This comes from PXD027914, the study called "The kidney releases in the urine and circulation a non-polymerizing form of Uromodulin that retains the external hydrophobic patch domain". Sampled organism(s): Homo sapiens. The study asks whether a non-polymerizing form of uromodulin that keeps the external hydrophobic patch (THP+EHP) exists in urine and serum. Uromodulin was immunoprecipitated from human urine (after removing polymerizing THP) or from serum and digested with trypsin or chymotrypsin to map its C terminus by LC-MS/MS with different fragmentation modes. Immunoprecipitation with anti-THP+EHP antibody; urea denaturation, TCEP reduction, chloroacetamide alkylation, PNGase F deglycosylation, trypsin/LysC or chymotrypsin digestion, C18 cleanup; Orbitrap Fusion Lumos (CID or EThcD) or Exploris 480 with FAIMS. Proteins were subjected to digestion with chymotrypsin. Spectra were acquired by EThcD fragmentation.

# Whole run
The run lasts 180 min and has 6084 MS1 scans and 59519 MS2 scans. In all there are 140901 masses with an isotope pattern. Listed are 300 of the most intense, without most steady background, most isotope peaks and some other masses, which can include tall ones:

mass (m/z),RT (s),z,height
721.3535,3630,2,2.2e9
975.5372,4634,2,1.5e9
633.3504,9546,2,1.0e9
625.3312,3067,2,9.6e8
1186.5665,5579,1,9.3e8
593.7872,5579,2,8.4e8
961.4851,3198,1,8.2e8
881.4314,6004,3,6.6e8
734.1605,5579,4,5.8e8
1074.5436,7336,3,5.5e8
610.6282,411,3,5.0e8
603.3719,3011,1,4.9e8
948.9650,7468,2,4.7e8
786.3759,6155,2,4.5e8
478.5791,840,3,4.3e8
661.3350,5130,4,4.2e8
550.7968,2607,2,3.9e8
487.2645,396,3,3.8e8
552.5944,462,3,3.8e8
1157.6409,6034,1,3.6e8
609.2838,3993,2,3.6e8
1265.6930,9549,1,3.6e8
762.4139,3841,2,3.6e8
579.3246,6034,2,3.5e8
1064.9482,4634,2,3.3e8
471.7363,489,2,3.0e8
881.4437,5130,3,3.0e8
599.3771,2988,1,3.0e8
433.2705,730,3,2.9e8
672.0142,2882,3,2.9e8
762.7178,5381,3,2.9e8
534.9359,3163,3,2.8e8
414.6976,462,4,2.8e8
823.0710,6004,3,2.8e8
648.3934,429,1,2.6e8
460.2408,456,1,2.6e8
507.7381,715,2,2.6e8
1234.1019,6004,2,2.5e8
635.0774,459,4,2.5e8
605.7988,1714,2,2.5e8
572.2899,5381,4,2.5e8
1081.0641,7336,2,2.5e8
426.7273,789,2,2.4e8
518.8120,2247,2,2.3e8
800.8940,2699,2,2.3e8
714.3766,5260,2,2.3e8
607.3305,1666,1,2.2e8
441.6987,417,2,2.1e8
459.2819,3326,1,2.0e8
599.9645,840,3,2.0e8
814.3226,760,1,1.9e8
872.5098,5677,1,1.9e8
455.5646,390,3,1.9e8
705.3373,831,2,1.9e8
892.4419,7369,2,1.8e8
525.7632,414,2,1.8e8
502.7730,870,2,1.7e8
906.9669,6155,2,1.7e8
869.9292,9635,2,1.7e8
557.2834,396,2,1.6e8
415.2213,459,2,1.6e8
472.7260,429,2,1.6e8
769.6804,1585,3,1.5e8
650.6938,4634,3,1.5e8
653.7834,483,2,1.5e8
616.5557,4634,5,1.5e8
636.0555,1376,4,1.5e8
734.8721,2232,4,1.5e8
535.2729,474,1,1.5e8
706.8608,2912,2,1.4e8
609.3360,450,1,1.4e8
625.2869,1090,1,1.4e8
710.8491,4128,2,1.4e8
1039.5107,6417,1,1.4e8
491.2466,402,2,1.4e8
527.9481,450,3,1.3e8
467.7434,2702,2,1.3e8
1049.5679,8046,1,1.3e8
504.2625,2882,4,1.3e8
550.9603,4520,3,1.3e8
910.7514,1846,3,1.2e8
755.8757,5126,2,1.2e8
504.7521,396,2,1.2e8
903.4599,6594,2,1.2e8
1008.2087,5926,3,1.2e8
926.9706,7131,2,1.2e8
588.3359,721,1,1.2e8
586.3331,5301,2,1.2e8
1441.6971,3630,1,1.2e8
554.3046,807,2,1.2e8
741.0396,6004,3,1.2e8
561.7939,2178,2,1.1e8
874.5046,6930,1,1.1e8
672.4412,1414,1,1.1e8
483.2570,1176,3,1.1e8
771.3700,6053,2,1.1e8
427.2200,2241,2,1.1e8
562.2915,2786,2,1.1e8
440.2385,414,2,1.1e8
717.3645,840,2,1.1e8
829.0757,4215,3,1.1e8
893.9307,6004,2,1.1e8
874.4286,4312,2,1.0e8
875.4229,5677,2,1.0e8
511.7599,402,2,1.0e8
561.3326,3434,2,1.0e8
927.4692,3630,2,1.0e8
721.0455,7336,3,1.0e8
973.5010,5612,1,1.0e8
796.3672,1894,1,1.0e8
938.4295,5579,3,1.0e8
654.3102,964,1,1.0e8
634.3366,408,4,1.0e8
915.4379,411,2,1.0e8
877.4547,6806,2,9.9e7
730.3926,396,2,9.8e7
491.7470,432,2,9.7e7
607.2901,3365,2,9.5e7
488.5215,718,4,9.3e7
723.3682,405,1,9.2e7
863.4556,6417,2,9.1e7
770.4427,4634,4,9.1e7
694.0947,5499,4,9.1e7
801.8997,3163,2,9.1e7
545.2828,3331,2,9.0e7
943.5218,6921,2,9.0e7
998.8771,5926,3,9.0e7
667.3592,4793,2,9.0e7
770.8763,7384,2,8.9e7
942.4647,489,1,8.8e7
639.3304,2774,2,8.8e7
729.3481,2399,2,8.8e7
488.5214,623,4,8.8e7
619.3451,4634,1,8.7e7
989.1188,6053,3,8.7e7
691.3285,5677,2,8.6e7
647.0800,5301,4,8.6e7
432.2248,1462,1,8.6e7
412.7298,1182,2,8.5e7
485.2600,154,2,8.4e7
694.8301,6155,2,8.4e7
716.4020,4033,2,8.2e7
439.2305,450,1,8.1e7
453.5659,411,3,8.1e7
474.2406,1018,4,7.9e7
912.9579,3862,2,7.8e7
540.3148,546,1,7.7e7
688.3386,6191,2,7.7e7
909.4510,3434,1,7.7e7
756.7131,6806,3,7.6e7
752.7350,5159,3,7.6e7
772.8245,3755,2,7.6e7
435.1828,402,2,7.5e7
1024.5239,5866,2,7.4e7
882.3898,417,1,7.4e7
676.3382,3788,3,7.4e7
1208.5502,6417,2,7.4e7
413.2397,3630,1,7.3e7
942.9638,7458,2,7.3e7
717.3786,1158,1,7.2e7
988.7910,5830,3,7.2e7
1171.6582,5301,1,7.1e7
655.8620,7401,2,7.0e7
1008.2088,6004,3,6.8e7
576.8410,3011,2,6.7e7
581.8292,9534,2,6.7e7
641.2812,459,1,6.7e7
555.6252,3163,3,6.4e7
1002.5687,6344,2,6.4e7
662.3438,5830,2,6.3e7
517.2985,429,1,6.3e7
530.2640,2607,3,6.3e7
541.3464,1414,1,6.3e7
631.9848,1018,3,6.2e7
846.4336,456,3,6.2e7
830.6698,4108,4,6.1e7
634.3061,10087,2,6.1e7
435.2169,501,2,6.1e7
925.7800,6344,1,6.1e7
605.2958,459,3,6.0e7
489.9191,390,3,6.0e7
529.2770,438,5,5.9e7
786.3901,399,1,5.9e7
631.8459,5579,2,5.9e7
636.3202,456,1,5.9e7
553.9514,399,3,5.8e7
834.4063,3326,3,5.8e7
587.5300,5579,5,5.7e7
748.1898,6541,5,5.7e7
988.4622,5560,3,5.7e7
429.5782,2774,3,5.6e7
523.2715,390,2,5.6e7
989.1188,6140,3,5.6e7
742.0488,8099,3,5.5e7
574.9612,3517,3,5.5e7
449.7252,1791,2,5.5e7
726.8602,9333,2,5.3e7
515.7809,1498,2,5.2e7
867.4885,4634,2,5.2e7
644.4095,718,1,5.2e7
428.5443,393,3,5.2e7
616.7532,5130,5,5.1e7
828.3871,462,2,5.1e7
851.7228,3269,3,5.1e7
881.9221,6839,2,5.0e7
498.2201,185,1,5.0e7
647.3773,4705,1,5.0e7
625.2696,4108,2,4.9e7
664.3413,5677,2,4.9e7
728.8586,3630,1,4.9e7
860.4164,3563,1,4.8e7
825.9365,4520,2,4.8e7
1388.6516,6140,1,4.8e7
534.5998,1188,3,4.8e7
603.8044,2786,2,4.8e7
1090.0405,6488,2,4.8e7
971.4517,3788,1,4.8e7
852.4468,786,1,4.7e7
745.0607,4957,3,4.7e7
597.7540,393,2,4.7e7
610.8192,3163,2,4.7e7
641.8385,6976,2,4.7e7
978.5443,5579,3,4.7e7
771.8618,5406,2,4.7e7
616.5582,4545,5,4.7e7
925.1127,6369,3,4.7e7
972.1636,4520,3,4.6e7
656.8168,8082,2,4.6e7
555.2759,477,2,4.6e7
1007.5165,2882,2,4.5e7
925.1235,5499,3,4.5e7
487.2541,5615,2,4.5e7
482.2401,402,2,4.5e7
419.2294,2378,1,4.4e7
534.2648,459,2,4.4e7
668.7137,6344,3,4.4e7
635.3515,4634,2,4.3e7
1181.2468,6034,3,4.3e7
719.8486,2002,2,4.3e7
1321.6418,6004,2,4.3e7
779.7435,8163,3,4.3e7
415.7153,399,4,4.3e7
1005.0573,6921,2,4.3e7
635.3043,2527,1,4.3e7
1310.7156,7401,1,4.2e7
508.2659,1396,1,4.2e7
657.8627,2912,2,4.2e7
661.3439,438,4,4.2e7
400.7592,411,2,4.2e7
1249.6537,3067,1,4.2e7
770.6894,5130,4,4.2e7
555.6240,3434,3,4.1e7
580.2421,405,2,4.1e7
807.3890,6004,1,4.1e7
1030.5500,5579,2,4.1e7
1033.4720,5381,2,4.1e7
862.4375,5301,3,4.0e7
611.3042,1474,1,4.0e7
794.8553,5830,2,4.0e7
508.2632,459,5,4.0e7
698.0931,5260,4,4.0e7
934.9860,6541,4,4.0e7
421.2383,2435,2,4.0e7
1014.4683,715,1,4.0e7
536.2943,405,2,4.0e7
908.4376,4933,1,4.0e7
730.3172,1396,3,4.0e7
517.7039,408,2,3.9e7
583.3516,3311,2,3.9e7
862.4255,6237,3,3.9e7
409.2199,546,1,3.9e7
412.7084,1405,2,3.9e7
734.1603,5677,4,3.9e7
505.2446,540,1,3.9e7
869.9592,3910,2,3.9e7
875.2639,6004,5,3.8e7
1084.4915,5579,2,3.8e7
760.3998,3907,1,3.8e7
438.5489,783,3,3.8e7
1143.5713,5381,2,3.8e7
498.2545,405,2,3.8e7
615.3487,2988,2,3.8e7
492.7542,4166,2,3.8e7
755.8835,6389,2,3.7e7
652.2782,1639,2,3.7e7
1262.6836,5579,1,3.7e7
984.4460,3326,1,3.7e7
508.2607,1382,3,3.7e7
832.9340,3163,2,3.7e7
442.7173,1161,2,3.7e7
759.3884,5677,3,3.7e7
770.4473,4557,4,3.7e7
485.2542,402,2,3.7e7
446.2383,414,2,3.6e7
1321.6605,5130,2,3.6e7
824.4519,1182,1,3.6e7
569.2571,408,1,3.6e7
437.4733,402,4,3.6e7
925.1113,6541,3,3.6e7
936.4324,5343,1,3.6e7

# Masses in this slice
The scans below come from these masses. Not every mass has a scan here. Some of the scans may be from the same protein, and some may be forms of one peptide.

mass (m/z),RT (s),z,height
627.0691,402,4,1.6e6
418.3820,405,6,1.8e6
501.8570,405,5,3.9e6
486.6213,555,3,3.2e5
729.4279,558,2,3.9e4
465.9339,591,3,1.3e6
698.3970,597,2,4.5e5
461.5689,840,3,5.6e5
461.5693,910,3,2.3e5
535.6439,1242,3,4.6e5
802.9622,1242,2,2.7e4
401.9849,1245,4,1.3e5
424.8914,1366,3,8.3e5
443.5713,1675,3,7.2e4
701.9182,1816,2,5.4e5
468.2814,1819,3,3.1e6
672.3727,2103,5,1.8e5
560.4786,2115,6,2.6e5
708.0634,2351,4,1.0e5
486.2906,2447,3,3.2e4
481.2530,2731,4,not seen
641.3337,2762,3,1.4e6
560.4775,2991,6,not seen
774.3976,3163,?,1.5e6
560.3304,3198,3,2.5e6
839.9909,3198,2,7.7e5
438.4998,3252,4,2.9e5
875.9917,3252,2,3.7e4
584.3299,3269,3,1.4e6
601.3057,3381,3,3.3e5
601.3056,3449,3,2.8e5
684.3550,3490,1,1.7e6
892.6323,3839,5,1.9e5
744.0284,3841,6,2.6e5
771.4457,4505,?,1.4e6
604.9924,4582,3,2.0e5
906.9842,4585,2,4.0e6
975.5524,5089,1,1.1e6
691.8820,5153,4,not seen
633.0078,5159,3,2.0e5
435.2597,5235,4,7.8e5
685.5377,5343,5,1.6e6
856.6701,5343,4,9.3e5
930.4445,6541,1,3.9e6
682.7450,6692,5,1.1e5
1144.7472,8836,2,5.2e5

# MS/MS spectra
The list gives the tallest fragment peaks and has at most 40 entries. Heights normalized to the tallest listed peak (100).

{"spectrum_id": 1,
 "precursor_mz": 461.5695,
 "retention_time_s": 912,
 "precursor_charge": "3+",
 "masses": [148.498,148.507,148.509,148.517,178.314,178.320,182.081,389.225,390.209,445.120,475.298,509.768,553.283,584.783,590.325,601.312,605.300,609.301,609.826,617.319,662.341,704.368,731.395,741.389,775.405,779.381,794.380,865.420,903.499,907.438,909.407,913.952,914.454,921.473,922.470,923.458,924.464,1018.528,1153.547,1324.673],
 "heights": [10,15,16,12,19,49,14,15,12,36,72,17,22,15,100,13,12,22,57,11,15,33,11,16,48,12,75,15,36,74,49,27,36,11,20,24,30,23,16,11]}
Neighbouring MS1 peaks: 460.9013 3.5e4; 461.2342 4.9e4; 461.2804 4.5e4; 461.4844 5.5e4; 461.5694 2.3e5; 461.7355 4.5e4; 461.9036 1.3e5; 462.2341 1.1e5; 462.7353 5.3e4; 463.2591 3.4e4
Peptide call: TISRDNSQSIVY (probable, 90%)
Annotated peaks: y1 182.081, c4 475.298, y10 2+ 584.783, c5 590.325, b11 2+ 601.312, c11 2+ 609.826, c6 704.368, z7 794.380, z8 909.407, z10+H 1153.547

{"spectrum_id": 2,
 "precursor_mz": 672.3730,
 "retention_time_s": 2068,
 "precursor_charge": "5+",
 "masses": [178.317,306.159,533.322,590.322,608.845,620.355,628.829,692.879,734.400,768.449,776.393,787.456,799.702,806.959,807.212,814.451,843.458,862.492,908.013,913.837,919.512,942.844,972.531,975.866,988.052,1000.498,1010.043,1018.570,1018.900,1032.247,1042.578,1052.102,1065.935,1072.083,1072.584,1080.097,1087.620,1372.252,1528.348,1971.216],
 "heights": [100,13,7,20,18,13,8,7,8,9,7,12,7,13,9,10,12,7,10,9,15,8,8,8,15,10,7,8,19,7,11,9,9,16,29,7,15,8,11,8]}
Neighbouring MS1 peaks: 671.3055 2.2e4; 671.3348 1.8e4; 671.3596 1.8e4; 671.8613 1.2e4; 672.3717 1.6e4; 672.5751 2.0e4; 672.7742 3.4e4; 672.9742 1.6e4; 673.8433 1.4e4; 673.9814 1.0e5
Peptide call: KC(+57.02)KVSNKGLPSSIEKTISKAKGQPREPQVY (probable, 90%)
Annotated peaks: c2 306.159, c4 533.322, c11 2+ 608.845, c5 620.355, z11 2+ 628.829, z12 2+ 692.879, c6 734.400, z6+H 776.393, z15 2+ 843.458, c7 862.492, z25 3+ 913.837, c8 919.512, z26 3+ 942.844, z27 3+ 975.866, c18 2+ 988.052, z8 1000.498, z28 3+ 1018.570, z28 3+ iso1 1018.900, c28 3+ 1032.247, c19 2+ 1052.102, z19 2+ 1072.083, z19 2+ iso1 1072.584, y19 2+ 1080.097, c20 2+ 1087.620

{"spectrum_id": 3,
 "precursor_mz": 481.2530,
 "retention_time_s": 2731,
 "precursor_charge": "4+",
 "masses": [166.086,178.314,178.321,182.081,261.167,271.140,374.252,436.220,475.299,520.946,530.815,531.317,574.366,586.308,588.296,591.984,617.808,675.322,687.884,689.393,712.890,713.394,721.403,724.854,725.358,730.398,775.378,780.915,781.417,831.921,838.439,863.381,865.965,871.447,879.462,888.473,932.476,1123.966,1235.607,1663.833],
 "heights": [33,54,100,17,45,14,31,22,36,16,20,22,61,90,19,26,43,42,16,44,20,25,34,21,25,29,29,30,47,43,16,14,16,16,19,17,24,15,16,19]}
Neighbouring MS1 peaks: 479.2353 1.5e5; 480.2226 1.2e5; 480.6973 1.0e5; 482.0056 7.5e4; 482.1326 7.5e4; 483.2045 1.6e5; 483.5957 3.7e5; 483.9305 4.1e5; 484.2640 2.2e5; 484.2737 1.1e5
Peptide call: SRLTVDKSRWQEGNVF (secure, 99%)
Annotated peaks: y1 166.086, c2 261.167, int(GNV) 271.140, c3 374.252, y4 436.220, c4 475.299, c13 3+ 520.946, c9 2+ 530.815, c9 2+ iso1 531.317, c5 574.366, b15 3+ 586.308, c15 3+ 591.984, z10 2+ 617.808, z11 2+ 675.322, c11 2+ 687.884, c6 689.393, z12 2+ 724.854, z12 2+ iso1 725.358, z13 2+ 775.378, c13 2+ 780.915, c13 2+ iso1 781.417, z14 2+ 831.921, z7 863.381, z14+H 1663.833

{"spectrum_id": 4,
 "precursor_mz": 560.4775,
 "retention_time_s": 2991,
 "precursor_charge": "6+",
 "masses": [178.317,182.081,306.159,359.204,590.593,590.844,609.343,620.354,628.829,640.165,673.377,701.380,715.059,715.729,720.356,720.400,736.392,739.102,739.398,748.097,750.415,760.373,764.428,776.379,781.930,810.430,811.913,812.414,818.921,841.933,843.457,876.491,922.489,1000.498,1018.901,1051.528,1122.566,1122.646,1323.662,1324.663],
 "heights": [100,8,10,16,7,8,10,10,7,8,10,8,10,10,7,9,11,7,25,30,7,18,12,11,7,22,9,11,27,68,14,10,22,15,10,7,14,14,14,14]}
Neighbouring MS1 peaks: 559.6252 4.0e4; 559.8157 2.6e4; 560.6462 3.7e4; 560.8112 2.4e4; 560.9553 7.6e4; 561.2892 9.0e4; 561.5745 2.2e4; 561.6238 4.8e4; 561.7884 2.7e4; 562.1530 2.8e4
The same neutral mass as scan 2, at another charge, but 15 min later. Recurring here: scan 2's c2, c5, z8, z11 2+ and z15 2+.
Peptide call: KC(+57.02)KVSNKGLPSSIEKTISKAKGQPREPQVY (probable, 90%)
Annotated peaks: y1 182.081, c2 306.159, c5 620.354, z11 2+ 628.829, z19 3+ 715.059, y19 3+ 720.400, z13 2+ 736.392, z15 2+ 843.457, z8 1000.498

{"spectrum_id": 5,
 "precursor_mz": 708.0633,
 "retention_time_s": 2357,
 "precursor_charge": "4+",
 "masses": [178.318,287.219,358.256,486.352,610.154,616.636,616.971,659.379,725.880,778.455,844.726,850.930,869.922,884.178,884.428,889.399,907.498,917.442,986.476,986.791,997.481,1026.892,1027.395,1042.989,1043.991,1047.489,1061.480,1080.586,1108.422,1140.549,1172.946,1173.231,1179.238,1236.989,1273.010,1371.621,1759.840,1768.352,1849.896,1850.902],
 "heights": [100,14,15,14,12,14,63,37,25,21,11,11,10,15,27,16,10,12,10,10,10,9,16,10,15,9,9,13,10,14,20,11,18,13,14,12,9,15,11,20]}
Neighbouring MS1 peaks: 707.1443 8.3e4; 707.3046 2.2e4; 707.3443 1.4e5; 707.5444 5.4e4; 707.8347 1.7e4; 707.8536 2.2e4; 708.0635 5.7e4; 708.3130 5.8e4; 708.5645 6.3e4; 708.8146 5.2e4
Peptide call: RLAKEYEATLEEC(+57.02)C(+57.02)AKDDPHAC(+57.02)Y (probable, 90%)
Annotated peaks: c2 287.219, c3 358.256, c4 486.352, c12 2+ 725.880, c6 778.455, c7 907.498, z17 2+ 1026.892, z17 2+ iso1 1027.395, c17 2+ 1042.989, z18 2+ 1108.422, z19 2+ 1172.946, z20 2+ 1236.989

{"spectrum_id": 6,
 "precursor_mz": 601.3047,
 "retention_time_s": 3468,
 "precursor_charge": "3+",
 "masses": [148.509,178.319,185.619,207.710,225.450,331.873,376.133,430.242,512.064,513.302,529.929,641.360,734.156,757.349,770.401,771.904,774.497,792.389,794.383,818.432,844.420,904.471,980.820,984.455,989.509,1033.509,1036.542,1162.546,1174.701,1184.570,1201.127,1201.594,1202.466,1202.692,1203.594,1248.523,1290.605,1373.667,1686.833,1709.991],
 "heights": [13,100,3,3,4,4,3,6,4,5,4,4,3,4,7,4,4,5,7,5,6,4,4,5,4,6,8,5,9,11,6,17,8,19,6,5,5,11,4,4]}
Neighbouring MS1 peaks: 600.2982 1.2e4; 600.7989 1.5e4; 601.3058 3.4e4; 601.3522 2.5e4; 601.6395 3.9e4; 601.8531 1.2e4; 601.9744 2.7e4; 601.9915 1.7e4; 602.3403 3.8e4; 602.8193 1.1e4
Peptide call: TLPPSQEEMTKNQVSL (secure, 99%)
Annotated peaks: z4 430.242, c5 513.302, y14 3+ 529.929, c6 641.360, c7 770.401, b14 2+ 792.389, y14 2+ 794.383, c15 2+ 844.420, z8 904.471, z9 1033.509, z10 1162.546, z11 1290.605, c12 1373.667

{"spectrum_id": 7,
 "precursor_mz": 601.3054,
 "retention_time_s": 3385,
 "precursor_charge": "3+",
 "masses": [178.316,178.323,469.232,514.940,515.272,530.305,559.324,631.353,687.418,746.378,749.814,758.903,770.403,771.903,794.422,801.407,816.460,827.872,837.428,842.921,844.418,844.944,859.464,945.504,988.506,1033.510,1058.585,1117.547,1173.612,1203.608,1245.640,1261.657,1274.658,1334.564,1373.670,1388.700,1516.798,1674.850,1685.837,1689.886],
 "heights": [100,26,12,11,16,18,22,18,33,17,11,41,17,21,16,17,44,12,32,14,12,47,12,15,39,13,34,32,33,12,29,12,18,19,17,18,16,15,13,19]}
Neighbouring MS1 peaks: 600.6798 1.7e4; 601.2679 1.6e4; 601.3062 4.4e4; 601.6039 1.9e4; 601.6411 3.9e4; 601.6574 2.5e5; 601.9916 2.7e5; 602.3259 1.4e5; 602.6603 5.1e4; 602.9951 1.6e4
The same precursor as scan 6. The peaks in common include scan 6's c7, c12, c15 2+ and z9.
Peptide call: TLPPSQEEMTKNQVSL (probable, 90%)
Annotated peaks: c7 770.403, z15 2+ 842.921, c15 2+ 844.418, z9 1033.510, c12 1373.670, z15+H 1685.837

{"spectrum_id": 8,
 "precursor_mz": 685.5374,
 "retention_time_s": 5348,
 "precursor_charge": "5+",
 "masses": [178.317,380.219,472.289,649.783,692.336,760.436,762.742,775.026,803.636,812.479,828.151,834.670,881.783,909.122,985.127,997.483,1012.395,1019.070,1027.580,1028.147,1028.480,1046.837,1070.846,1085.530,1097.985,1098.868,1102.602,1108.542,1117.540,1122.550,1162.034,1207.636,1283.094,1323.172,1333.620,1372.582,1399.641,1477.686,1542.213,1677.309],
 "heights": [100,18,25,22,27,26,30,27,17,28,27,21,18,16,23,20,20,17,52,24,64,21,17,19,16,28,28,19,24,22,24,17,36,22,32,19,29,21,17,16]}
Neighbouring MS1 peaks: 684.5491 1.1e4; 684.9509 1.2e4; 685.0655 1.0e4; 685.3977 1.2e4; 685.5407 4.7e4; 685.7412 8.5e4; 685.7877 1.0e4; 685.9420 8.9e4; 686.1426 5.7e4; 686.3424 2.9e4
Peptide call: NGVFQEC(+57.02)C(+57.02)QAEDKGAC(+57.02)LLPKIETMREKVL (probable, 90%)
Annotated peaks: z6 2+ 380.219, z4 472.289, c6 692.336, z6+H 760.436, c20 3+ 775.026, c25 3+ 985.127, z25 3+ 997.483, c8 1012.395, c26 3+ 1028.147, c26 3+ iso1 1028.480, c27 3+ 1070.846, c19 2+ 1097.985, z9 1102.602, c20 2+ 1162.034, c22 2+ 1283.094, c23 2+ 1333.620

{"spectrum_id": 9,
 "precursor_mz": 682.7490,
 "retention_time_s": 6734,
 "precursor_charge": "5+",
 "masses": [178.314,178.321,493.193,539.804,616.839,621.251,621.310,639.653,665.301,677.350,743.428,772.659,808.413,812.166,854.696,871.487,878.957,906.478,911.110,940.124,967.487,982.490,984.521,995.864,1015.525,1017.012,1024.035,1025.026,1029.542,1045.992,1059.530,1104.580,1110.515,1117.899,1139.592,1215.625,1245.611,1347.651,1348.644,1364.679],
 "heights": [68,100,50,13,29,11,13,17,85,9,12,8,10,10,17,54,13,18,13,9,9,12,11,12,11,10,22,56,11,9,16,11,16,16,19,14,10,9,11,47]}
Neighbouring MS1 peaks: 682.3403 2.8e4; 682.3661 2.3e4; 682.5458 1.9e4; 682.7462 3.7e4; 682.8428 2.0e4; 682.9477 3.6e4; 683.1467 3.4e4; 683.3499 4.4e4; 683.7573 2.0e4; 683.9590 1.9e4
Peptide call: not identified

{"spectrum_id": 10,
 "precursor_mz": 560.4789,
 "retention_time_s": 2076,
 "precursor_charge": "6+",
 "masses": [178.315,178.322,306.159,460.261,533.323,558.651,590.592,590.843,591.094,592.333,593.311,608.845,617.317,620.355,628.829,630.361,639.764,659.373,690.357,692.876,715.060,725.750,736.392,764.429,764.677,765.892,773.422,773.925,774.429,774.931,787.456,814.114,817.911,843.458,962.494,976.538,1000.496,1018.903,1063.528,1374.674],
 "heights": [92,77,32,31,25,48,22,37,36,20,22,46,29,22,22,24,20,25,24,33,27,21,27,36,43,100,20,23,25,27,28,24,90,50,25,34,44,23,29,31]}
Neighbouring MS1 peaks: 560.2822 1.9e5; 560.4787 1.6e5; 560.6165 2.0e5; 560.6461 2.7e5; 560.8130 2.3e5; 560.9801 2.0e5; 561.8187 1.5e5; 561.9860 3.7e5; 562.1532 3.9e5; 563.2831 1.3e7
Same neutral mass as scan 2, in a different charge state and at about the same time. Shared peaks include that scan's c2, c4, c5, c11 2+, z8, z11 2+, z12 2+ and z15 2+.
Peptide call: KC(+57.02)KVSNKGLPSSIEKTISKAKGQPREPQVY (probable, 90%)
Annotated peaks: c2 306.159, c8 2+ 460.261, c4 533.323, c15 3+ 558.651, c16 3+ 592.333, z10 2+ 593.311, c11 2+ 608.845, c5 620.355, z11 2+ 628.829, z12 2+ 692.876, z19 3+ 715.060, z13 2+ 736.392, c14 2+ 773.422, c14 2+ iso1 773.925, c14 2+ iso2 774.429, c14 2+ iso3 774.931, z22 3+ 814.114, z15 2+ 843.458, z8 1000.496

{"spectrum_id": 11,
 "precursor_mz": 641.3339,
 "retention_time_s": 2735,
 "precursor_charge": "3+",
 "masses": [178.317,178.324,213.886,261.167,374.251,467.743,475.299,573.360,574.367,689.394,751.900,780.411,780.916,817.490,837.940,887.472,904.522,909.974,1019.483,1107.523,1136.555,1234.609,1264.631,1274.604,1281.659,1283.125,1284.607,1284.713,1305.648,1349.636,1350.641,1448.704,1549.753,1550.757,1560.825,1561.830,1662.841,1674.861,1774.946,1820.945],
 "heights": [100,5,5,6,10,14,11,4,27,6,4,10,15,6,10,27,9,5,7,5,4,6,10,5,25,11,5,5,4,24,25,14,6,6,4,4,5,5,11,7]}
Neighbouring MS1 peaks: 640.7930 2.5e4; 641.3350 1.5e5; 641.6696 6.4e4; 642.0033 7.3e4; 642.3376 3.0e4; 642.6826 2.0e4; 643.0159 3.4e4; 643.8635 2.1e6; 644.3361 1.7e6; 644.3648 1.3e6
Same neutral mass as scan 3, in a different charge state and at about the same time. Recurring here: that scan's c2, c3, c4, c5, c6 and c13 2+.
Peptide call: SRLTVDKSRWQEGNVF (secure, 99%)
Annotated peaks: c2 261.167, c3 374.251, c4 475.299, c5-H 573.360, c5 574.367, c6 689.394, c13 2+ 780.916, c7 817.490, c14 2+ 837.940, c15 2+ 887.472, c8 904.522, z15 2+ 909.974, z8 1019.483, z9+H 1107.523, z10 1234.609, z11 1349.636, z11+H 1350.641, z12 1448.704, z13 1549.753, z13+H 1550.757, c13 1560.825, c13 iso1 1561.830, z14 1662.841, c14 1674.861

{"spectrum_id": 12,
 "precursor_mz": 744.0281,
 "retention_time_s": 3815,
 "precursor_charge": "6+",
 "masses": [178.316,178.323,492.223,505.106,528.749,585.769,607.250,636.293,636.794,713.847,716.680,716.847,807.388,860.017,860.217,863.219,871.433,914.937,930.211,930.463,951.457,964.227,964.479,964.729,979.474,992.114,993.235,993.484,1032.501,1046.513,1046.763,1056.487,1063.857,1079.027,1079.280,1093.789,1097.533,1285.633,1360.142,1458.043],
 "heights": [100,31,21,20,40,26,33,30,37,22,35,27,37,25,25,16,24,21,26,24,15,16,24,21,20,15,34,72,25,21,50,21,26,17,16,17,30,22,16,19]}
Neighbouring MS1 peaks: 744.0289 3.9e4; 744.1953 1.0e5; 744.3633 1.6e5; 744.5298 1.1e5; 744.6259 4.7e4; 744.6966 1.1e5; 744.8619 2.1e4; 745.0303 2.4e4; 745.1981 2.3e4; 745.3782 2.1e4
Peptide call: TC(+57.02)NVDHKPSNTKVDKRVESKYGPPC(+57.02)PSC(+57.02)PAPEFLGGPSVF (uncertain, 60%)
Annotated peaks: c4 492.223, c9 2+ 528.749, c10 2+ 585.769, c5 607.250, c11 2+ 636.293, c11 2+ iso1 636.794, c14 2+ 807.388, c15 2+ 871.433, y27 3+ 993.484, b18-NH3 2+ 1046.513, c9 1056.487, z29 3+ 1063.857, z30 3+ 1097.533, z25 2+ 1360.142

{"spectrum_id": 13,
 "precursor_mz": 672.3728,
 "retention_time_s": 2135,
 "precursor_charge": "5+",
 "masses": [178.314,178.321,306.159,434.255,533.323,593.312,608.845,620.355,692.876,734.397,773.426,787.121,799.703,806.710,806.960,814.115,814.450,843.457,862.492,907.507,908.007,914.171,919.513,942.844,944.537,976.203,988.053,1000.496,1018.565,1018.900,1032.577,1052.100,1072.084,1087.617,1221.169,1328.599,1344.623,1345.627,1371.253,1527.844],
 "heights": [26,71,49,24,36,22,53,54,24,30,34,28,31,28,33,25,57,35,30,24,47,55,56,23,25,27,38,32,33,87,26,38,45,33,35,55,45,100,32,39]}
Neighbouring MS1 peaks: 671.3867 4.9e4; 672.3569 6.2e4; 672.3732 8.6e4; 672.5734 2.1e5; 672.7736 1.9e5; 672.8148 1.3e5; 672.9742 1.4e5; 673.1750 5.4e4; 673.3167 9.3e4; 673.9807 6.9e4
The same precursor as scan 2. Shared peaks include that scan's c19 2+, c20 2+, z8, z12 2+, z15 2+, z19 2+, z26 3+ and z28 3+.
Peptide call: KC(+57.02)KVSNKGLPSSIEKTISKAKGQPREPQVY (secure, 99%)
Annotated peaks: c2 306.159, c3 434.255, c4 533.323, z10 2+ 593.312, c11 2+ 608.845, c5 620.355, z12 2+ 692.876, c6 734.397, c14 2+ 773.426, c22 3+ 787.121, z22 3+ 814.115, z22 3+ iso1 814.450, z15 2+ 843.457, c7 862.492, z16 2+ 907.507, z16 2+ iso1 908.007, c8 919.513, z26 3+ 942.844, c17 2+ 944.537, c18 2+ 988.053, z8 1000.496, z28 3+ 1018.565, z28 3+ iso1 1018.900, c19 2+ 1052.100, z19 2+ 1072.084, c20 2+ 1087.617

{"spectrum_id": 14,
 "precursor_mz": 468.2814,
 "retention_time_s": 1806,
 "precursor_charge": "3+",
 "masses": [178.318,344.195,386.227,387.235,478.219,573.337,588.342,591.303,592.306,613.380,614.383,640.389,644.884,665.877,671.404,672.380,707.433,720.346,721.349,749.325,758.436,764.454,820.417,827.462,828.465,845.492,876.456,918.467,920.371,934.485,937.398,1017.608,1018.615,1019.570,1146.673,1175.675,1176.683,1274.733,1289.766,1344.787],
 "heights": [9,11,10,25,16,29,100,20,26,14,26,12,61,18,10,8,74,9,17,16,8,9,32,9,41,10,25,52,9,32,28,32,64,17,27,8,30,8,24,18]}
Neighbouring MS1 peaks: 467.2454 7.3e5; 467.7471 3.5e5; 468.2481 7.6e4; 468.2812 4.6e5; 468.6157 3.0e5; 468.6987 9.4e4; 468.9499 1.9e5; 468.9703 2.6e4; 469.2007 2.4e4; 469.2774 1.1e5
Peptide call: LQQRPGQPPRLL (secure, 99%)
Annotated peaks: c3-H 386.227, c3 387.235, z10 2+ 573.337, c10 2+ 588.342, c5 640.389, c11 2+ 644.884, z6 707.433, z7 764.454, z9 1017.608, z9+H 1018.615, c9 1019.570, z10+H 1146.673, c10 1175.675, z11+H 1274.733

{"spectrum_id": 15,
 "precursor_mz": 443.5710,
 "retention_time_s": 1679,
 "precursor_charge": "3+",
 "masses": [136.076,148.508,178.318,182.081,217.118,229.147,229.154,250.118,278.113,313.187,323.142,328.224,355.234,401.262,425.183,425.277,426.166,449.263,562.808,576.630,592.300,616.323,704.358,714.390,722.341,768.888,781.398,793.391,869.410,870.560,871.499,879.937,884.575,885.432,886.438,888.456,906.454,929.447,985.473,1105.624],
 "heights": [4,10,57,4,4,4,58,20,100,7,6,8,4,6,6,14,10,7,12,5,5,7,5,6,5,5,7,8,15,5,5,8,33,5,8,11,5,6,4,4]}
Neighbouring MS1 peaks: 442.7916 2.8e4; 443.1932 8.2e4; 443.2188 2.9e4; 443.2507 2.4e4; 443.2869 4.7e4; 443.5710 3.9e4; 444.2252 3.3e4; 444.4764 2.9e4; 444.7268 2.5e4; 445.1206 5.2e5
Peptide call: VRQSPEKGLEW (favoured, 80%)
Annotated peaks: c3 401.262, b10 2+ 562.808, z5 616.323, c6 714.390, z8 929.447

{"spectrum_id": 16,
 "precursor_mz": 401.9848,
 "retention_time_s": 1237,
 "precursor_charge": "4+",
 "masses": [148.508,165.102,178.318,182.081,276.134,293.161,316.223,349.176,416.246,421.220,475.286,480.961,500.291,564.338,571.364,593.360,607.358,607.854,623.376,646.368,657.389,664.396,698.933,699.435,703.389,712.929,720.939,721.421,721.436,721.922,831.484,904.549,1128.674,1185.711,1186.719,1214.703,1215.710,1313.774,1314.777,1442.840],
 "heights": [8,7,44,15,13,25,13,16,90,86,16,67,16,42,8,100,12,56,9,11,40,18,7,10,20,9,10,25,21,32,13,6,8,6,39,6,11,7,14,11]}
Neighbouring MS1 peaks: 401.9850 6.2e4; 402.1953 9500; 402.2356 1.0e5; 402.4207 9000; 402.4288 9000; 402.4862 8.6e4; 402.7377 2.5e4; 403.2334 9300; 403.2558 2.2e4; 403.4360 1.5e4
Peptide call: FQQKPGKAPKSLIY (secure, 99%)
Annotated peaks: c1 165.102, y1 182.081, b2 276.134, c2 293.161, c7 2+ 416.246, c3 421.220, b13 3+ 475.286, c13 3+ 480.961, c9 2+ 500.291, c10 2+ 564.338, z11 2+ 593.360, z5 607.358, c11 2+ 607.854, y5 623.376, c5 646.368, z12 2+ 657.389, c12 2+ 664.396, c6 703.389, c13 2+ 720.939, z13 2+ 721.421, z13 2+ iso1 721.922, c7 831.484, z8+H 904.549, z11 1185.711, z11+H 1186.719, c11 1214.703, z12 1313.774, z12+H 1314.777, z13+H 1442.840

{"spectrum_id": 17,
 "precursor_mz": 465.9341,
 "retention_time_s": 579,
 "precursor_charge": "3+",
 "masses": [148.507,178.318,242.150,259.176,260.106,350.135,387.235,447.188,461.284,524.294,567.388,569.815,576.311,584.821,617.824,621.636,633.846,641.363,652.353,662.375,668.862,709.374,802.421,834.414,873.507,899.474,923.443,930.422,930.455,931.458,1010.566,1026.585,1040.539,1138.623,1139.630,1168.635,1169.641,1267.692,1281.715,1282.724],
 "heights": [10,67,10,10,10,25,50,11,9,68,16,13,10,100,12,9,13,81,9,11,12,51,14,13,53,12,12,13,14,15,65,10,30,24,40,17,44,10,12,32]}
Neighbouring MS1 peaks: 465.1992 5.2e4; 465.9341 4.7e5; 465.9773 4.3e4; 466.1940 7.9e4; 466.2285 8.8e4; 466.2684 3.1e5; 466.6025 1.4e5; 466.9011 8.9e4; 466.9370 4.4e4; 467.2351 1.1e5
Peptide call: LQQHQGHPPKLL (secure, 99%)
Annotated peaks: b2 242.150, c2 259.176, c3 387.235, c4 524.294, y5 567.388, z10 2+ 569.815, b10 2+ 576.311, c10 2+ 584.821, z11 2+ 633.846, c11 2+ 641.363, c5 652.353, c6 709.374, z8 873.507, z9 1010.566, y9 1026.585, c9 1040.539, z10 1138.623, z10+H 1139.630, c10 1168.635, z11+H 1267.692, c11 1281.715

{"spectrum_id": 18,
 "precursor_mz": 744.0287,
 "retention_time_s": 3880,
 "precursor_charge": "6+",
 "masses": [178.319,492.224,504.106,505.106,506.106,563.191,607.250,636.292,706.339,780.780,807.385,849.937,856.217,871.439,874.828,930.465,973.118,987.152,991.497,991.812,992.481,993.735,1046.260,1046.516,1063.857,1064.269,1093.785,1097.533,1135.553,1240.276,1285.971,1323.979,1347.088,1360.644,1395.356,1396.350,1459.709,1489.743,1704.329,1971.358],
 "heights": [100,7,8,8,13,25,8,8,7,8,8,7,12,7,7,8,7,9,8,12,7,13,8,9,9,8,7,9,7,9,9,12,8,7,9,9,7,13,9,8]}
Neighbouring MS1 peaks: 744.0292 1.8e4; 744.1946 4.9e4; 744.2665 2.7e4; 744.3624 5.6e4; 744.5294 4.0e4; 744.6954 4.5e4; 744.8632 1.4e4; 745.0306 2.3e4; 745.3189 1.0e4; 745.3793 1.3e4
Peptide call: TC(+57.02)NVDHKPSNTKVDKRVESKYGPPC(+57.02)PSC(+57.02)PAPEFLGGPSVF (uncertain, 60%)
Annotated peaks: c4 492.224, c5 607.250, c11 2+ 636.292, c14 2+ 807.385, c15 2+ 871.439, b18-NH3 2+ 1046.516, z29 3+ 1063.857, z30 3+ 1097.533, z31 3+ 1135.553

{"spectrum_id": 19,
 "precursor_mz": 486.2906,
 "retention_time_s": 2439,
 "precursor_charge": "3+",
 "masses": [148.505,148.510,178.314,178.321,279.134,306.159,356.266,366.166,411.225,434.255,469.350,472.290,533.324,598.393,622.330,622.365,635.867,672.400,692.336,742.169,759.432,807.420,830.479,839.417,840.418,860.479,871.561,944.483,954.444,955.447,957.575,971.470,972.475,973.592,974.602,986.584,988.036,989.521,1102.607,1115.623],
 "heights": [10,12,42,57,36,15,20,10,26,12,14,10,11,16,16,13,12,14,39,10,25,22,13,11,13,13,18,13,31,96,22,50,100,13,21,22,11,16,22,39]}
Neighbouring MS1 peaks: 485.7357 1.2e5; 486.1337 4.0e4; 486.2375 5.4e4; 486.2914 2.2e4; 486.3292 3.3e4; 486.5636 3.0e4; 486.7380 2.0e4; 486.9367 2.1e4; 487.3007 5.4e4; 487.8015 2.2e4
Peptide call: LPKIETMREKVL (secure, 99%)
Annotated peaks: c3 356.266, c4 469.350, z4 472.290, c5 598.393, c10 2+ 622.365, z6 759.432, c7 830.479, z7 860.479, c8 986.584, z8 989.521, z9 1102.607, c9 1115.623

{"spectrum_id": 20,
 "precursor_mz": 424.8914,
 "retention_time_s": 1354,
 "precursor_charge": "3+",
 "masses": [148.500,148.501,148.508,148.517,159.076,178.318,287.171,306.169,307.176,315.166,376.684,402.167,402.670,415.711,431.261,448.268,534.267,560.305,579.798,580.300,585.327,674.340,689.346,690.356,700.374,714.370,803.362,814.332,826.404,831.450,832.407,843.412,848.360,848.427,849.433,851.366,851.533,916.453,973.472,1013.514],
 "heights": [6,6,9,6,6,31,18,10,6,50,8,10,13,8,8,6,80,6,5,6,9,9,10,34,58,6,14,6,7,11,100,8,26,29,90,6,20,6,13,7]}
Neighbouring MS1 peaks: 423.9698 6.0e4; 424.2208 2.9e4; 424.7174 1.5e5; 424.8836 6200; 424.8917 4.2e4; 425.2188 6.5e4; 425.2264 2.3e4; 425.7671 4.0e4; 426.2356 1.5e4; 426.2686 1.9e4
Peptide call: KDLGEEHFKGL (secure, 99%)
Annotated peaks: c4 431.261, z4 448.268, c5 560.305, c10 2+ 579.798, c10 2+ iso1 580.300, z5 585.327, c6 689.346, z6 714.370, c7 826.404, z7 843.412, y8 916.453, c8 973.472, z9 1013.514

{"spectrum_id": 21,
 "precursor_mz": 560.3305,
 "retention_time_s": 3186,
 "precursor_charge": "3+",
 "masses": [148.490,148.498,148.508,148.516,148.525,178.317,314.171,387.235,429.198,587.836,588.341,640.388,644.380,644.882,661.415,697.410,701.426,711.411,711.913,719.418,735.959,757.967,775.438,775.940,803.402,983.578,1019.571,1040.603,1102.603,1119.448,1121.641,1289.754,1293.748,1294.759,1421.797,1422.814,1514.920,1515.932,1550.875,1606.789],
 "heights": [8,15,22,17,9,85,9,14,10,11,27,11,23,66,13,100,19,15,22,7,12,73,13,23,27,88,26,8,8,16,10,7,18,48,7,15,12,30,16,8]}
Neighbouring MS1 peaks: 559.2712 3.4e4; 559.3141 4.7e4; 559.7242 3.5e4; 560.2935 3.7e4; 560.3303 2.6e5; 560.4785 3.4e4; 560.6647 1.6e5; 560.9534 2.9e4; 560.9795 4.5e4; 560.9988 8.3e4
Compared with scan 14, the neutral mass is about 276.15 Da heavier. Shared peaks include that scan's c3, c5, c9, c10 2+ and c11 2+. Moved by the same mass, divided by the ion's charge: that scan's z6 to 983.578 (z8 here), z7 to 1040.603 (z9 here), z9 to 1293.748 (z11 here), z10 2+ to 711.411 (z12 2+ here).
Peptide call: LQQRPGQPPRLLIY (secure, 99%)
Annotated peaks: c3 387.235, c10 2+ 588.341, c5 640.388, c11 2+ 644.882, z5 661.415, c6 697.410, c12 2+ 701.426, z12 2+ 711.411, z12 2+ iso1 711.913, y12 2+ 719.418, c13 2+ 757.967, z13 2+ 775.438, z13 2+ iso1 775.940, z8 983.578, c9 1019.571, z9 1040.603, z11 1293.748, z11+H 1294.759, z12+H 1422.814, c13 1514.920, z13+H 1550.875

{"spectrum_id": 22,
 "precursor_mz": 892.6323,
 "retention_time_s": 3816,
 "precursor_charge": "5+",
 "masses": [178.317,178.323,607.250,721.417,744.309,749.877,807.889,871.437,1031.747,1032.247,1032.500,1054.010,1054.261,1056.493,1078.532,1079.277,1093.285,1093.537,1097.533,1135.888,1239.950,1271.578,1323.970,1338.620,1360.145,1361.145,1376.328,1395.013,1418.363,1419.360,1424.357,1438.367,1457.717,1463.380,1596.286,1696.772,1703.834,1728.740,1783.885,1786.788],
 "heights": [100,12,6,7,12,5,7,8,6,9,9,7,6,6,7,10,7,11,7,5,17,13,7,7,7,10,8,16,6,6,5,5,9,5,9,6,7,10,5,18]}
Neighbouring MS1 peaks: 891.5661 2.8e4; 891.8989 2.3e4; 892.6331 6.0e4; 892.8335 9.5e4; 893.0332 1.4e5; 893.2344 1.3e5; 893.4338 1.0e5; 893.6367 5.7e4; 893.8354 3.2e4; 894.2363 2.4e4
Peptide call: TC(+57.02)NVDHKPSNTKVDKRVESKYGPPC(+57.02)PSC(+57.02)PAPEFLGGPSVF (uncertain, 60%)
Annotated peaks: c5 607.250, c6 744.309, c13 2+ 749.877, c15 2+ 871.437, c9 1056.493, z30 3+ 1097.533, c11 1271.578, z25 2+ 1360.145

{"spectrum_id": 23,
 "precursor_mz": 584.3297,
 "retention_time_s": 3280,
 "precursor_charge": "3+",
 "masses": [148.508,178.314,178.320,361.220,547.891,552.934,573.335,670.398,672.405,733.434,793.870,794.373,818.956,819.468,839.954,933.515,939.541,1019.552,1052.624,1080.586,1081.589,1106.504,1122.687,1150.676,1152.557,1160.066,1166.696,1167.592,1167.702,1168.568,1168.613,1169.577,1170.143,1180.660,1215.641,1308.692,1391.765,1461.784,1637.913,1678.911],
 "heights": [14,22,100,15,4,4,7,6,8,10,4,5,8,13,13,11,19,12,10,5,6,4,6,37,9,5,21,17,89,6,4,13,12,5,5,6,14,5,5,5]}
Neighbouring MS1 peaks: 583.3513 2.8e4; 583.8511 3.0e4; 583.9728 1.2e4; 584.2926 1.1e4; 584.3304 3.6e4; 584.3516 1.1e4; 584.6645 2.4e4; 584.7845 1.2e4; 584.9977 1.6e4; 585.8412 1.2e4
Peptide call: SQKFPKAEFVEVTKL (secure, 99%)
Annotated peaks: c3 361.220, z5 573.335, z6 672.405, c6 733.434, c14 2+ 818.956, z7 819.468, c8 933.515, z9 1019.552, c9 1080.586, c9 iso1 1081.589, c11 1308.692, z12 1391.765

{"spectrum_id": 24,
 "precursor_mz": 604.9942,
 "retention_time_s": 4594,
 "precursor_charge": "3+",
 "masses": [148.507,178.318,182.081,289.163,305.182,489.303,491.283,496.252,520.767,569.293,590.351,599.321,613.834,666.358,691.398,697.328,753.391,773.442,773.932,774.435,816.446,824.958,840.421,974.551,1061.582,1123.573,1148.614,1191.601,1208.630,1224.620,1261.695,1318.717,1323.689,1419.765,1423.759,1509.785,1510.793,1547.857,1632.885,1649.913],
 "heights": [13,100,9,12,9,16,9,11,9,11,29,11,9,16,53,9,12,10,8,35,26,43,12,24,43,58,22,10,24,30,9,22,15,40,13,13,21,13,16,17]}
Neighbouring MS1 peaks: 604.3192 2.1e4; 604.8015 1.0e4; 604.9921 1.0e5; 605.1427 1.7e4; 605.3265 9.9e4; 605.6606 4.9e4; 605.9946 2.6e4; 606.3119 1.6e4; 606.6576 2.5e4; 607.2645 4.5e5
Peptide call: SLSSVVTVPSSSLGTKTY (secure, 99%)
Annotated peaks: y1 182.081, c3 305.182, c5 491.283, z4 496.252, y10 2+ 520.767, y5 569.293, c6 590.351, parent-NH3 3+ 599.321, z6 666.358, c7 691.398, z7 753.391, b8 773.442, c16 2+ 774.435, b17 2+ 816.446, c17 2+ 824.958, z8 840.421, c10 974.551, c11 1061.582, z11 1123.573, c12 1148.614, z12 1224.620, c13 1261.695, c14 1318.717, z13 1323.689, c15 1419.765, z14+H 1423.759, z15 1509.785, z15+H 1510.793, c16 1547.857

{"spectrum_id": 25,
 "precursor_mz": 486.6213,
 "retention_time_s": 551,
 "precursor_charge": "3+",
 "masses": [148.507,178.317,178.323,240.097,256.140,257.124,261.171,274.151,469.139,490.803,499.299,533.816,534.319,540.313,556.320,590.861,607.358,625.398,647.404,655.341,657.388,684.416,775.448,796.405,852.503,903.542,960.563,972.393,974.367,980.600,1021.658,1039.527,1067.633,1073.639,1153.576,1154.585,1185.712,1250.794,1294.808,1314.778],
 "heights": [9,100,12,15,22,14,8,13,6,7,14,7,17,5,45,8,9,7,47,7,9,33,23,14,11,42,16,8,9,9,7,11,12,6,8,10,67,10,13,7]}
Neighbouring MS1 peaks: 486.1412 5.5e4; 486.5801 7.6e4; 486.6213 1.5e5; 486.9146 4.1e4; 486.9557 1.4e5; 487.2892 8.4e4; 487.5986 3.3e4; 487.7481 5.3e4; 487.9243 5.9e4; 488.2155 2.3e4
Relative to scan 16, the neutral mass is about 147.07 Da lighter. Recurring here: scan 16's z5, z11 and z12 2+. Moved by the same mass, divided by the ion's charge: scan 16's c3 to 274.151 (c2 here), c5 to 499.299 (c4 here), c6 to 556.320 (c5 here), c7 to 684.416 (c6 here), c10 2+ to 490.803 (c9 2+ here).
Peptide call: QQKPGKAPKSLIY (secure, 99%)
Annotated peaks: b2-NH3 240.097, b2 257.124, c2 274.151, c9 2+ 490.803, c4 499.299, c10 2+ 534.319, c5 556.320, c11 2+ 590.861, z5 607.358, c12 2+ 647.404, z12 2+ 657.388, c6 684.416, z7 775.448, c8 852.503, z8 903.542, z9 960.563, c9 980.600, c10 1067.633, y10 1073.639, z11 1185.712, z12+H 1314.778

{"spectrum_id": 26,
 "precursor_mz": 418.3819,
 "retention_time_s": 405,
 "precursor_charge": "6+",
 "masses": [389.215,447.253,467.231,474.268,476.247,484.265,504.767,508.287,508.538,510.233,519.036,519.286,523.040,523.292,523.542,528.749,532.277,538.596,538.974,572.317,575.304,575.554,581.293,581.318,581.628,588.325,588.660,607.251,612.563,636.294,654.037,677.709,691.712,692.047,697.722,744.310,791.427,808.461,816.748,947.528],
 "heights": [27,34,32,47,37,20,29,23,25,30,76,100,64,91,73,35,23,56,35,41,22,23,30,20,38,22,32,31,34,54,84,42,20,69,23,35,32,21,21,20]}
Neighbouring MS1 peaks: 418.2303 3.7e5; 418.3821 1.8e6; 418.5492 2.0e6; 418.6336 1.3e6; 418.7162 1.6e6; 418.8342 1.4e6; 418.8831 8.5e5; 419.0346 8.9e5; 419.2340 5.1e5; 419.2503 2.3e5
Peptide call: TC(+57.02)NVDHKPSNTKVDKRVESKY (probable, 90%)
Annotated peaks: z7 2+ 447.253, c12 3+ 467.231, z12 3+ 484.265, z8 2+ 504.767, z4 510.233, c9 2+ 528.749, c14 3+ 538.596, c15 3+ 581.293, c15 3+ iso1 581.628, z15 3+ 588.325, z15 3+ iso1 588.660, c5 607.251, c11 2+ 636.294, c6 744.310

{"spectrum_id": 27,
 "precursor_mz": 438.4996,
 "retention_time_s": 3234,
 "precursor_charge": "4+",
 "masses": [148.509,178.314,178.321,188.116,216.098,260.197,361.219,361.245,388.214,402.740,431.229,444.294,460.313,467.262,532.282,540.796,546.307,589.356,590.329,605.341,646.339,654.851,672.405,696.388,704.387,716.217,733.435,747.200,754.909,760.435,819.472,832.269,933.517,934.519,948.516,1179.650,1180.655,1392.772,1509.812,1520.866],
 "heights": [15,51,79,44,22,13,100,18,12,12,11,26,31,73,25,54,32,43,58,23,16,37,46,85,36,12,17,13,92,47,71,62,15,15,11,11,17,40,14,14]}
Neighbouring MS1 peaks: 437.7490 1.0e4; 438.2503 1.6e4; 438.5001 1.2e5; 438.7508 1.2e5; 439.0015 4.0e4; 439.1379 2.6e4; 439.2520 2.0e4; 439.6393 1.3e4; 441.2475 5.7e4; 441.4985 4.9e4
The same neutral mass as scan 23, at another charge. The peaks in common include that scan's c3, c6, c8, z6 and z7.
Peptide call: SQKFPKAEFVEVTKL (secure, 99%)
Annotated peaks: b2 216.098, y2 260.197, c3 361.219, y3 361.245, b10 3+ 388.214, c7 2+ 402.740, b11 3+ 431.229, z4 444.294, y4 460.313, c8 2+ 467.262, b9 2+ 532.282, c9 2+ 540.796, c14 3+ 546.307, y5 589.356, c10 2+ 590.329, c5 605.341, b11 2+ 646.339, c11 2+ 654.851, z6 672.405, z12 2+ 696.388, c6 733.435, c13 2+ 754.909, z13 2+ 760.435, z7 819.472, c8 933.517, c8 iso1 934.519, z8 948.516, c10 1179.650, z12+H 1392.772, z13+H 1520.866

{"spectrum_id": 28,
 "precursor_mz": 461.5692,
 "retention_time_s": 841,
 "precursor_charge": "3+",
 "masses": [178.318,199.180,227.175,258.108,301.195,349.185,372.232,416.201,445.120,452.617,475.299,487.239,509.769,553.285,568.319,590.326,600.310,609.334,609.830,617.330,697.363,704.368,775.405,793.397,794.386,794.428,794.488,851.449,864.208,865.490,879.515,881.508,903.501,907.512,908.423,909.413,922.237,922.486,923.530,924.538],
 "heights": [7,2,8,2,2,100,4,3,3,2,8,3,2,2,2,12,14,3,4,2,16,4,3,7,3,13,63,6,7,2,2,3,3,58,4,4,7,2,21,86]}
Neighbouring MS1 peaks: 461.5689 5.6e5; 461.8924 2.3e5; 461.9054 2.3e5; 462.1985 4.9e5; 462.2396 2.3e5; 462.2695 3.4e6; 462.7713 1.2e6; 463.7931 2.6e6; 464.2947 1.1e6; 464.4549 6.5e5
Same precursor as scan 1. Shared peaks include that scan's c4, c5, c6, c11 2+, z7 and z8.
Peptide call: TISRDNSQSIVY (probable, 90%)
Annotated peaks: c4 475.299, c5 590.326, y5 609.334, c11 2+ 609.830, c6 704.368, z7 794.386, z8 909.413

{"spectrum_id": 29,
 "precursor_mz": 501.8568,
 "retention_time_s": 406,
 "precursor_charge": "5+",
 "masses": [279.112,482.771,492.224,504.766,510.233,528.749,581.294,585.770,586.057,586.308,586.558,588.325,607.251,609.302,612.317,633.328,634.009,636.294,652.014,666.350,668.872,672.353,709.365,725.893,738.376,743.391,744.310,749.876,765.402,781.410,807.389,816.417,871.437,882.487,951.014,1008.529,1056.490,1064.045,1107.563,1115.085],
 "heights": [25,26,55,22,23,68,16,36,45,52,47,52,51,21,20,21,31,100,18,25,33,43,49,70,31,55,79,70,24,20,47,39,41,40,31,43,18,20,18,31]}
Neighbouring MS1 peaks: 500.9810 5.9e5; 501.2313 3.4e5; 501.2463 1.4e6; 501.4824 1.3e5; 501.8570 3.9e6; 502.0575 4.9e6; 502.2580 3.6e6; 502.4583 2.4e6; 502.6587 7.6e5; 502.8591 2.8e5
Same neutral mass as scan 26, in a different charge state and at about the same time. Shared peaks include that scan's c5, c6, c9 2+, c11 2+, c15 3+, z4, z8 2+ and z15 3+.
Peptide call: TC(+57.02)NVDHKPSNTKVDKRVESKY (secure, 99%)
Annotated peaks: c2 279.112, c4 492.224, z8 2+ 504.766, z4 510.233, c9 2+ 528.749, c15 3+ 581.294, c10 2+ 585.770, z15 3+ 588.325, c5 607.251, z5 609.302, c16 3+ 633.328, z16 3+ 634.009, c11 2+ 636.294, c17 3+ 666.350, z11 2+ 668.872, z17 3+ 672.353, c18 3+ 709.365, z12 2+ 725.893, c19 3+ 738.376, z19 3+ 743.391, c6 744.310, c13 2+ 749.876, z6 765.402, c14 2+ 807.389, c15 2+ 871.437, z8 1008.529, c9 1056.490

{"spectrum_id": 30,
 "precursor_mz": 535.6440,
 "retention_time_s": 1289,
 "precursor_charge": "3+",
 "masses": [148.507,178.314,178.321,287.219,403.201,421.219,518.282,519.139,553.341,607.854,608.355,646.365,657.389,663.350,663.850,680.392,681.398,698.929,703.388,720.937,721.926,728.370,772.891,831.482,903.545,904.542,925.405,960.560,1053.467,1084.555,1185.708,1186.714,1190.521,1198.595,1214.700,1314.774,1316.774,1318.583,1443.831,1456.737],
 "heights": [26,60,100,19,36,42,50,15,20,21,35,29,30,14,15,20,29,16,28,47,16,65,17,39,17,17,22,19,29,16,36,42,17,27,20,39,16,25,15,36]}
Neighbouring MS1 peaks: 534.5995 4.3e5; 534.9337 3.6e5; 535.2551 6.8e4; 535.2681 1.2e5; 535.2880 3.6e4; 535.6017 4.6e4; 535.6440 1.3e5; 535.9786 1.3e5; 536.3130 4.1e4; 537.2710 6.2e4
The same neutral mass as scan 16, at another charge. Shared peaks include that scan's c5, c6, c7, c11, c11 2+, c13 2+, z11 and z12 2+.
Peptide call: FQQKPGKAPKSLIY (secure, 99%)
Annotated peaks: c3 421.219, c11 2+ 607.854, c5 646.365, z12 2+ 657.389, c6 703.388, c13 2+ 720.937, c7 831.482, z8 903.545, z8 iso1 904.542, z9 960.560, z11 1185.708, z11+H 1186.714, c11 1214.700, z12+H 1314.774

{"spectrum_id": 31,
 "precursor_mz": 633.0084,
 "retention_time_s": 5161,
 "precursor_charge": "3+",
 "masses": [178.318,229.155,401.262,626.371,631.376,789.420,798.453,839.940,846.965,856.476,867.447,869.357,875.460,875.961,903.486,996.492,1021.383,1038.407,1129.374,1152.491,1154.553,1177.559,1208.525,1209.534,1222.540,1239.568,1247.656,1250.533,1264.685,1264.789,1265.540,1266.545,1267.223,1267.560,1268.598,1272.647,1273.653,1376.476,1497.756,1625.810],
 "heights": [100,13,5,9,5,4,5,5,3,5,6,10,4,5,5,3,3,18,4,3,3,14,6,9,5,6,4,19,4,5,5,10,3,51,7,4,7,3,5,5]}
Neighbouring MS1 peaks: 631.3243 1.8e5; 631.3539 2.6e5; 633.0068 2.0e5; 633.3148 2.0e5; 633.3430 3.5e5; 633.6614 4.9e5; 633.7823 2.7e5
Peptide call: VRQAPGKGLEWVSGINW (probable, 90%)
Annotated peaks: c3 401.262, c6 626.371, c15 2+ 798.453, b16 2+ 846.965, z11 1272.647, z11+H 1273.653, z14 1497.756, z15 1625.810

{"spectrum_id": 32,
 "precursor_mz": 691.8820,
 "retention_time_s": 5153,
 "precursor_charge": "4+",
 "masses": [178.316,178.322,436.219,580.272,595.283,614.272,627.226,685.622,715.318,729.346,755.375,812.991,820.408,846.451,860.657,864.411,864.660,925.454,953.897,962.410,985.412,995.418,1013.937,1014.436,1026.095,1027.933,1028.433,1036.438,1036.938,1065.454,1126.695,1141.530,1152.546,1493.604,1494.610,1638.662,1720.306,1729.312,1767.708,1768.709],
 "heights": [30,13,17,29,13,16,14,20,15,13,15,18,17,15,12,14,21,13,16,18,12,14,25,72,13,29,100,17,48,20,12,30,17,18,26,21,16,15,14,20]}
Peptide call: HADIC(+57.02)TLPDTEKQIKKQTALVELL (probable, 90%)
Annotated peaks: c5 614.272, c6 715.318, z14 2+ 812.991, c14 2+ 820.408, c22 3+ 846.451, c8 925.454, z18 2+ 1026.095, z10 1126.695, c10 1141.530

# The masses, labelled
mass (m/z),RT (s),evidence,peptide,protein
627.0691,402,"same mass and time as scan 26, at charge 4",TC(+57.02)NVDHKPSNTKVDKRVESKY,IGHG4
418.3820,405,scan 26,TC(+57.02)NVDHKPSNTKVDKRVESKY,IGHG4
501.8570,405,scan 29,TC(+57.02)NVDHKPSNTKVDKRVESKY,IGHG4
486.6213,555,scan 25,QQKPGKAPKSLIY,IGKV1-16
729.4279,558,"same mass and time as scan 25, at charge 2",QQKPGKAPKSLIY,IGKV1-16
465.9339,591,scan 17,LQQHQGHPPKLL,IGLV10-54
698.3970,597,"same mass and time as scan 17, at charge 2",LQQHQGHPPKLL,IGLV10-54
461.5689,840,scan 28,TISRDNSQSIVY,-
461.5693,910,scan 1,TISRDNSQSIVY,-
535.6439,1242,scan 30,FQQKPGKAPKSLIY,IGKV1-16
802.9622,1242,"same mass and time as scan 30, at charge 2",FQQKPGKAPKSLIY,IGKV1-16
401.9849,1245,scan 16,FQQKPGKAPKSLIY,IGKV1-16
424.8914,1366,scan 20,KDLGEEHFKGL,"ALB of Bos taurus, a contaminant"
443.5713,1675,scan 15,VRQSPEKGLEW (uncertain),-
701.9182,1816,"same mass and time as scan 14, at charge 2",LQQRPGQPPRLL,IGKV2-24 (or a close relative)
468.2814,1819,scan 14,LQQRPGQPPRLL,IGKV2-24 (or a close relative)
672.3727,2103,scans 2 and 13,KC(+57.02)KVSNKGLPSSIEKTISKAKGQPREPQVY,IGHG4
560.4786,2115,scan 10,KC(+57.02)KVSNKGLPSSIEKTISKAKGQPREPQVY,IGHG4
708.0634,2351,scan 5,RLAKEYEATLEEC(+57.02)C(+57.02)AKDDPHAC(+57.02)Y,"ALB of Bos taurus, a contaminant"
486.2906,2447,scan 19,LPKIETMREKVL,"ALB of Bos taurus, a contaminant"
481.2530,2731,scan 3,SRLTVDKSRWQEGNVF,IGHG4
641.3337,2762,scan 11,SRLTVDKSRWQEGNVF,IGHG4
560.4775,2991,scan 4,KC(+57.02)KVSNKGLPSSIEKTISKAKGQPREPQVY,IGHG4
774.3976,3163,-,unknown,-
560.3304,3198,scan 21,LQQRPGQPPRLLIY,IGKV2-24 (or a close relative)
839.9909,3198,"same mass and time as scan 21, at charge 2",LQQRPGQPPRLLIY,IGKV2-24 (or a close relative)
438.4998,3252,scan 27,SQKFPKAEFVEVTKL,"ALB of Bos taurus, a contaminant"
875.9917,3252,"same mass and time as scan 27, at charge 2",SQKFPKAEFVEVTKL,"ALB of Bos taurus, a contaminant"
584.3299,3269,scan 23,SQKFPKAEFVEVTKL,"ALB of Bos taurus, a contaminant"
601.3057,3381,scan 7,TLPPSQEEMTKNQVSL,IGHG4
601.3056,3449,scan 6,TLPPSQEEMTKNQVSL,IGHG4
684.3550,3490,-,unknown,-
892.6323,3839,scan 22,TC(+57.02)NVDHKPSNTKVDKRVESKYGPPC(+57.02)PSC(+57.02)PAPEFLGGPSVF (uncertain),"IGHG4, if the peptide is right"
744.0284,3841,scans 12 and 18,TC(+57.02)NVDHKPSNTKVDKRVESKYGPPC(+57.02)PSC(+57.02)PAPEFLGGPSVF (uncertain),"IGHG4, if the peptide is right"
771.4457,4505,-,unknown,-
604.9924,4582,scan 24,SLSSVVTVPSSSLGTKTY,IGHG4
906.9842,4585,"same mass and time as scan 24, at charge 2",SLSSVVTVPSSSLGTKTY,IGHG4
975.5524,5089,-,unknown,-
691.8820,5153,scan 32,HADIC(+57.02)TLPDTEKQIKKQTALVELL,"ALB of Bos taurus, a contaminant"
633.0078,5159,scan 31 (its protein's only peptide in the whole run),VRQAPGKGLEWVSGINW,IGHV3-20 (rests on one peptide)
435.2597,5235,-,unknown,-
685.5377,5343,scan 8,NGVFQEC(+57.02)C(+57.02)QAEDKGAC(+57.02)LLPKIETMREKVL,"ALB of Bos taurus, a contaminant"
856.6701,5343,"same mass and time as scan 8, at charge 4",NGVFQEC(+57.02)C(+57.02)QAEDKGAC(+57.02)LLPKIETMREKVL,"ALB of Bos taurus, a contaminant"
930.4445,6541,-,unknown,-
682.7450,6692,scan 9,unknown,-
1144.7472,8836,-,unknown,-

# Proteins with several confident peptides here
- Scans 2, 3, 4, 6, 7, 10, 11, 13, 24, 26 and 29: 5 peptides of Immunoglobulin heavy constant gamma 4 (IGHG4, P01861). These scans cover residues 64-102, 200-245 and 288-303 of its 396 residues. Scans 12, 18 and 22 may belong here too.
- Scans 5, 8, 19, 20, 23, 27 and 32: 6 peptides of Albumin (ALB, P02769, Bos taurus), a common contaminant. These scans cover residues 36-46, 185-213, 243-257, 371-393 and 533-556 of its 607 residues.
- Scans 14 and 21: 2 peptides of Immunoglobulin kappa variable 2-24 (IGKV2-24, A0A0C4DH68). These scans cover residues 61-74 of its 120 residues. Each could also come from a close relative.
- Scans 16, 25 and 30: 2 peptides of Immunoglobulin kappa variable 1-16 (IGKV1-16, P04430). These scans cover residues 58-71 of its 117 residues.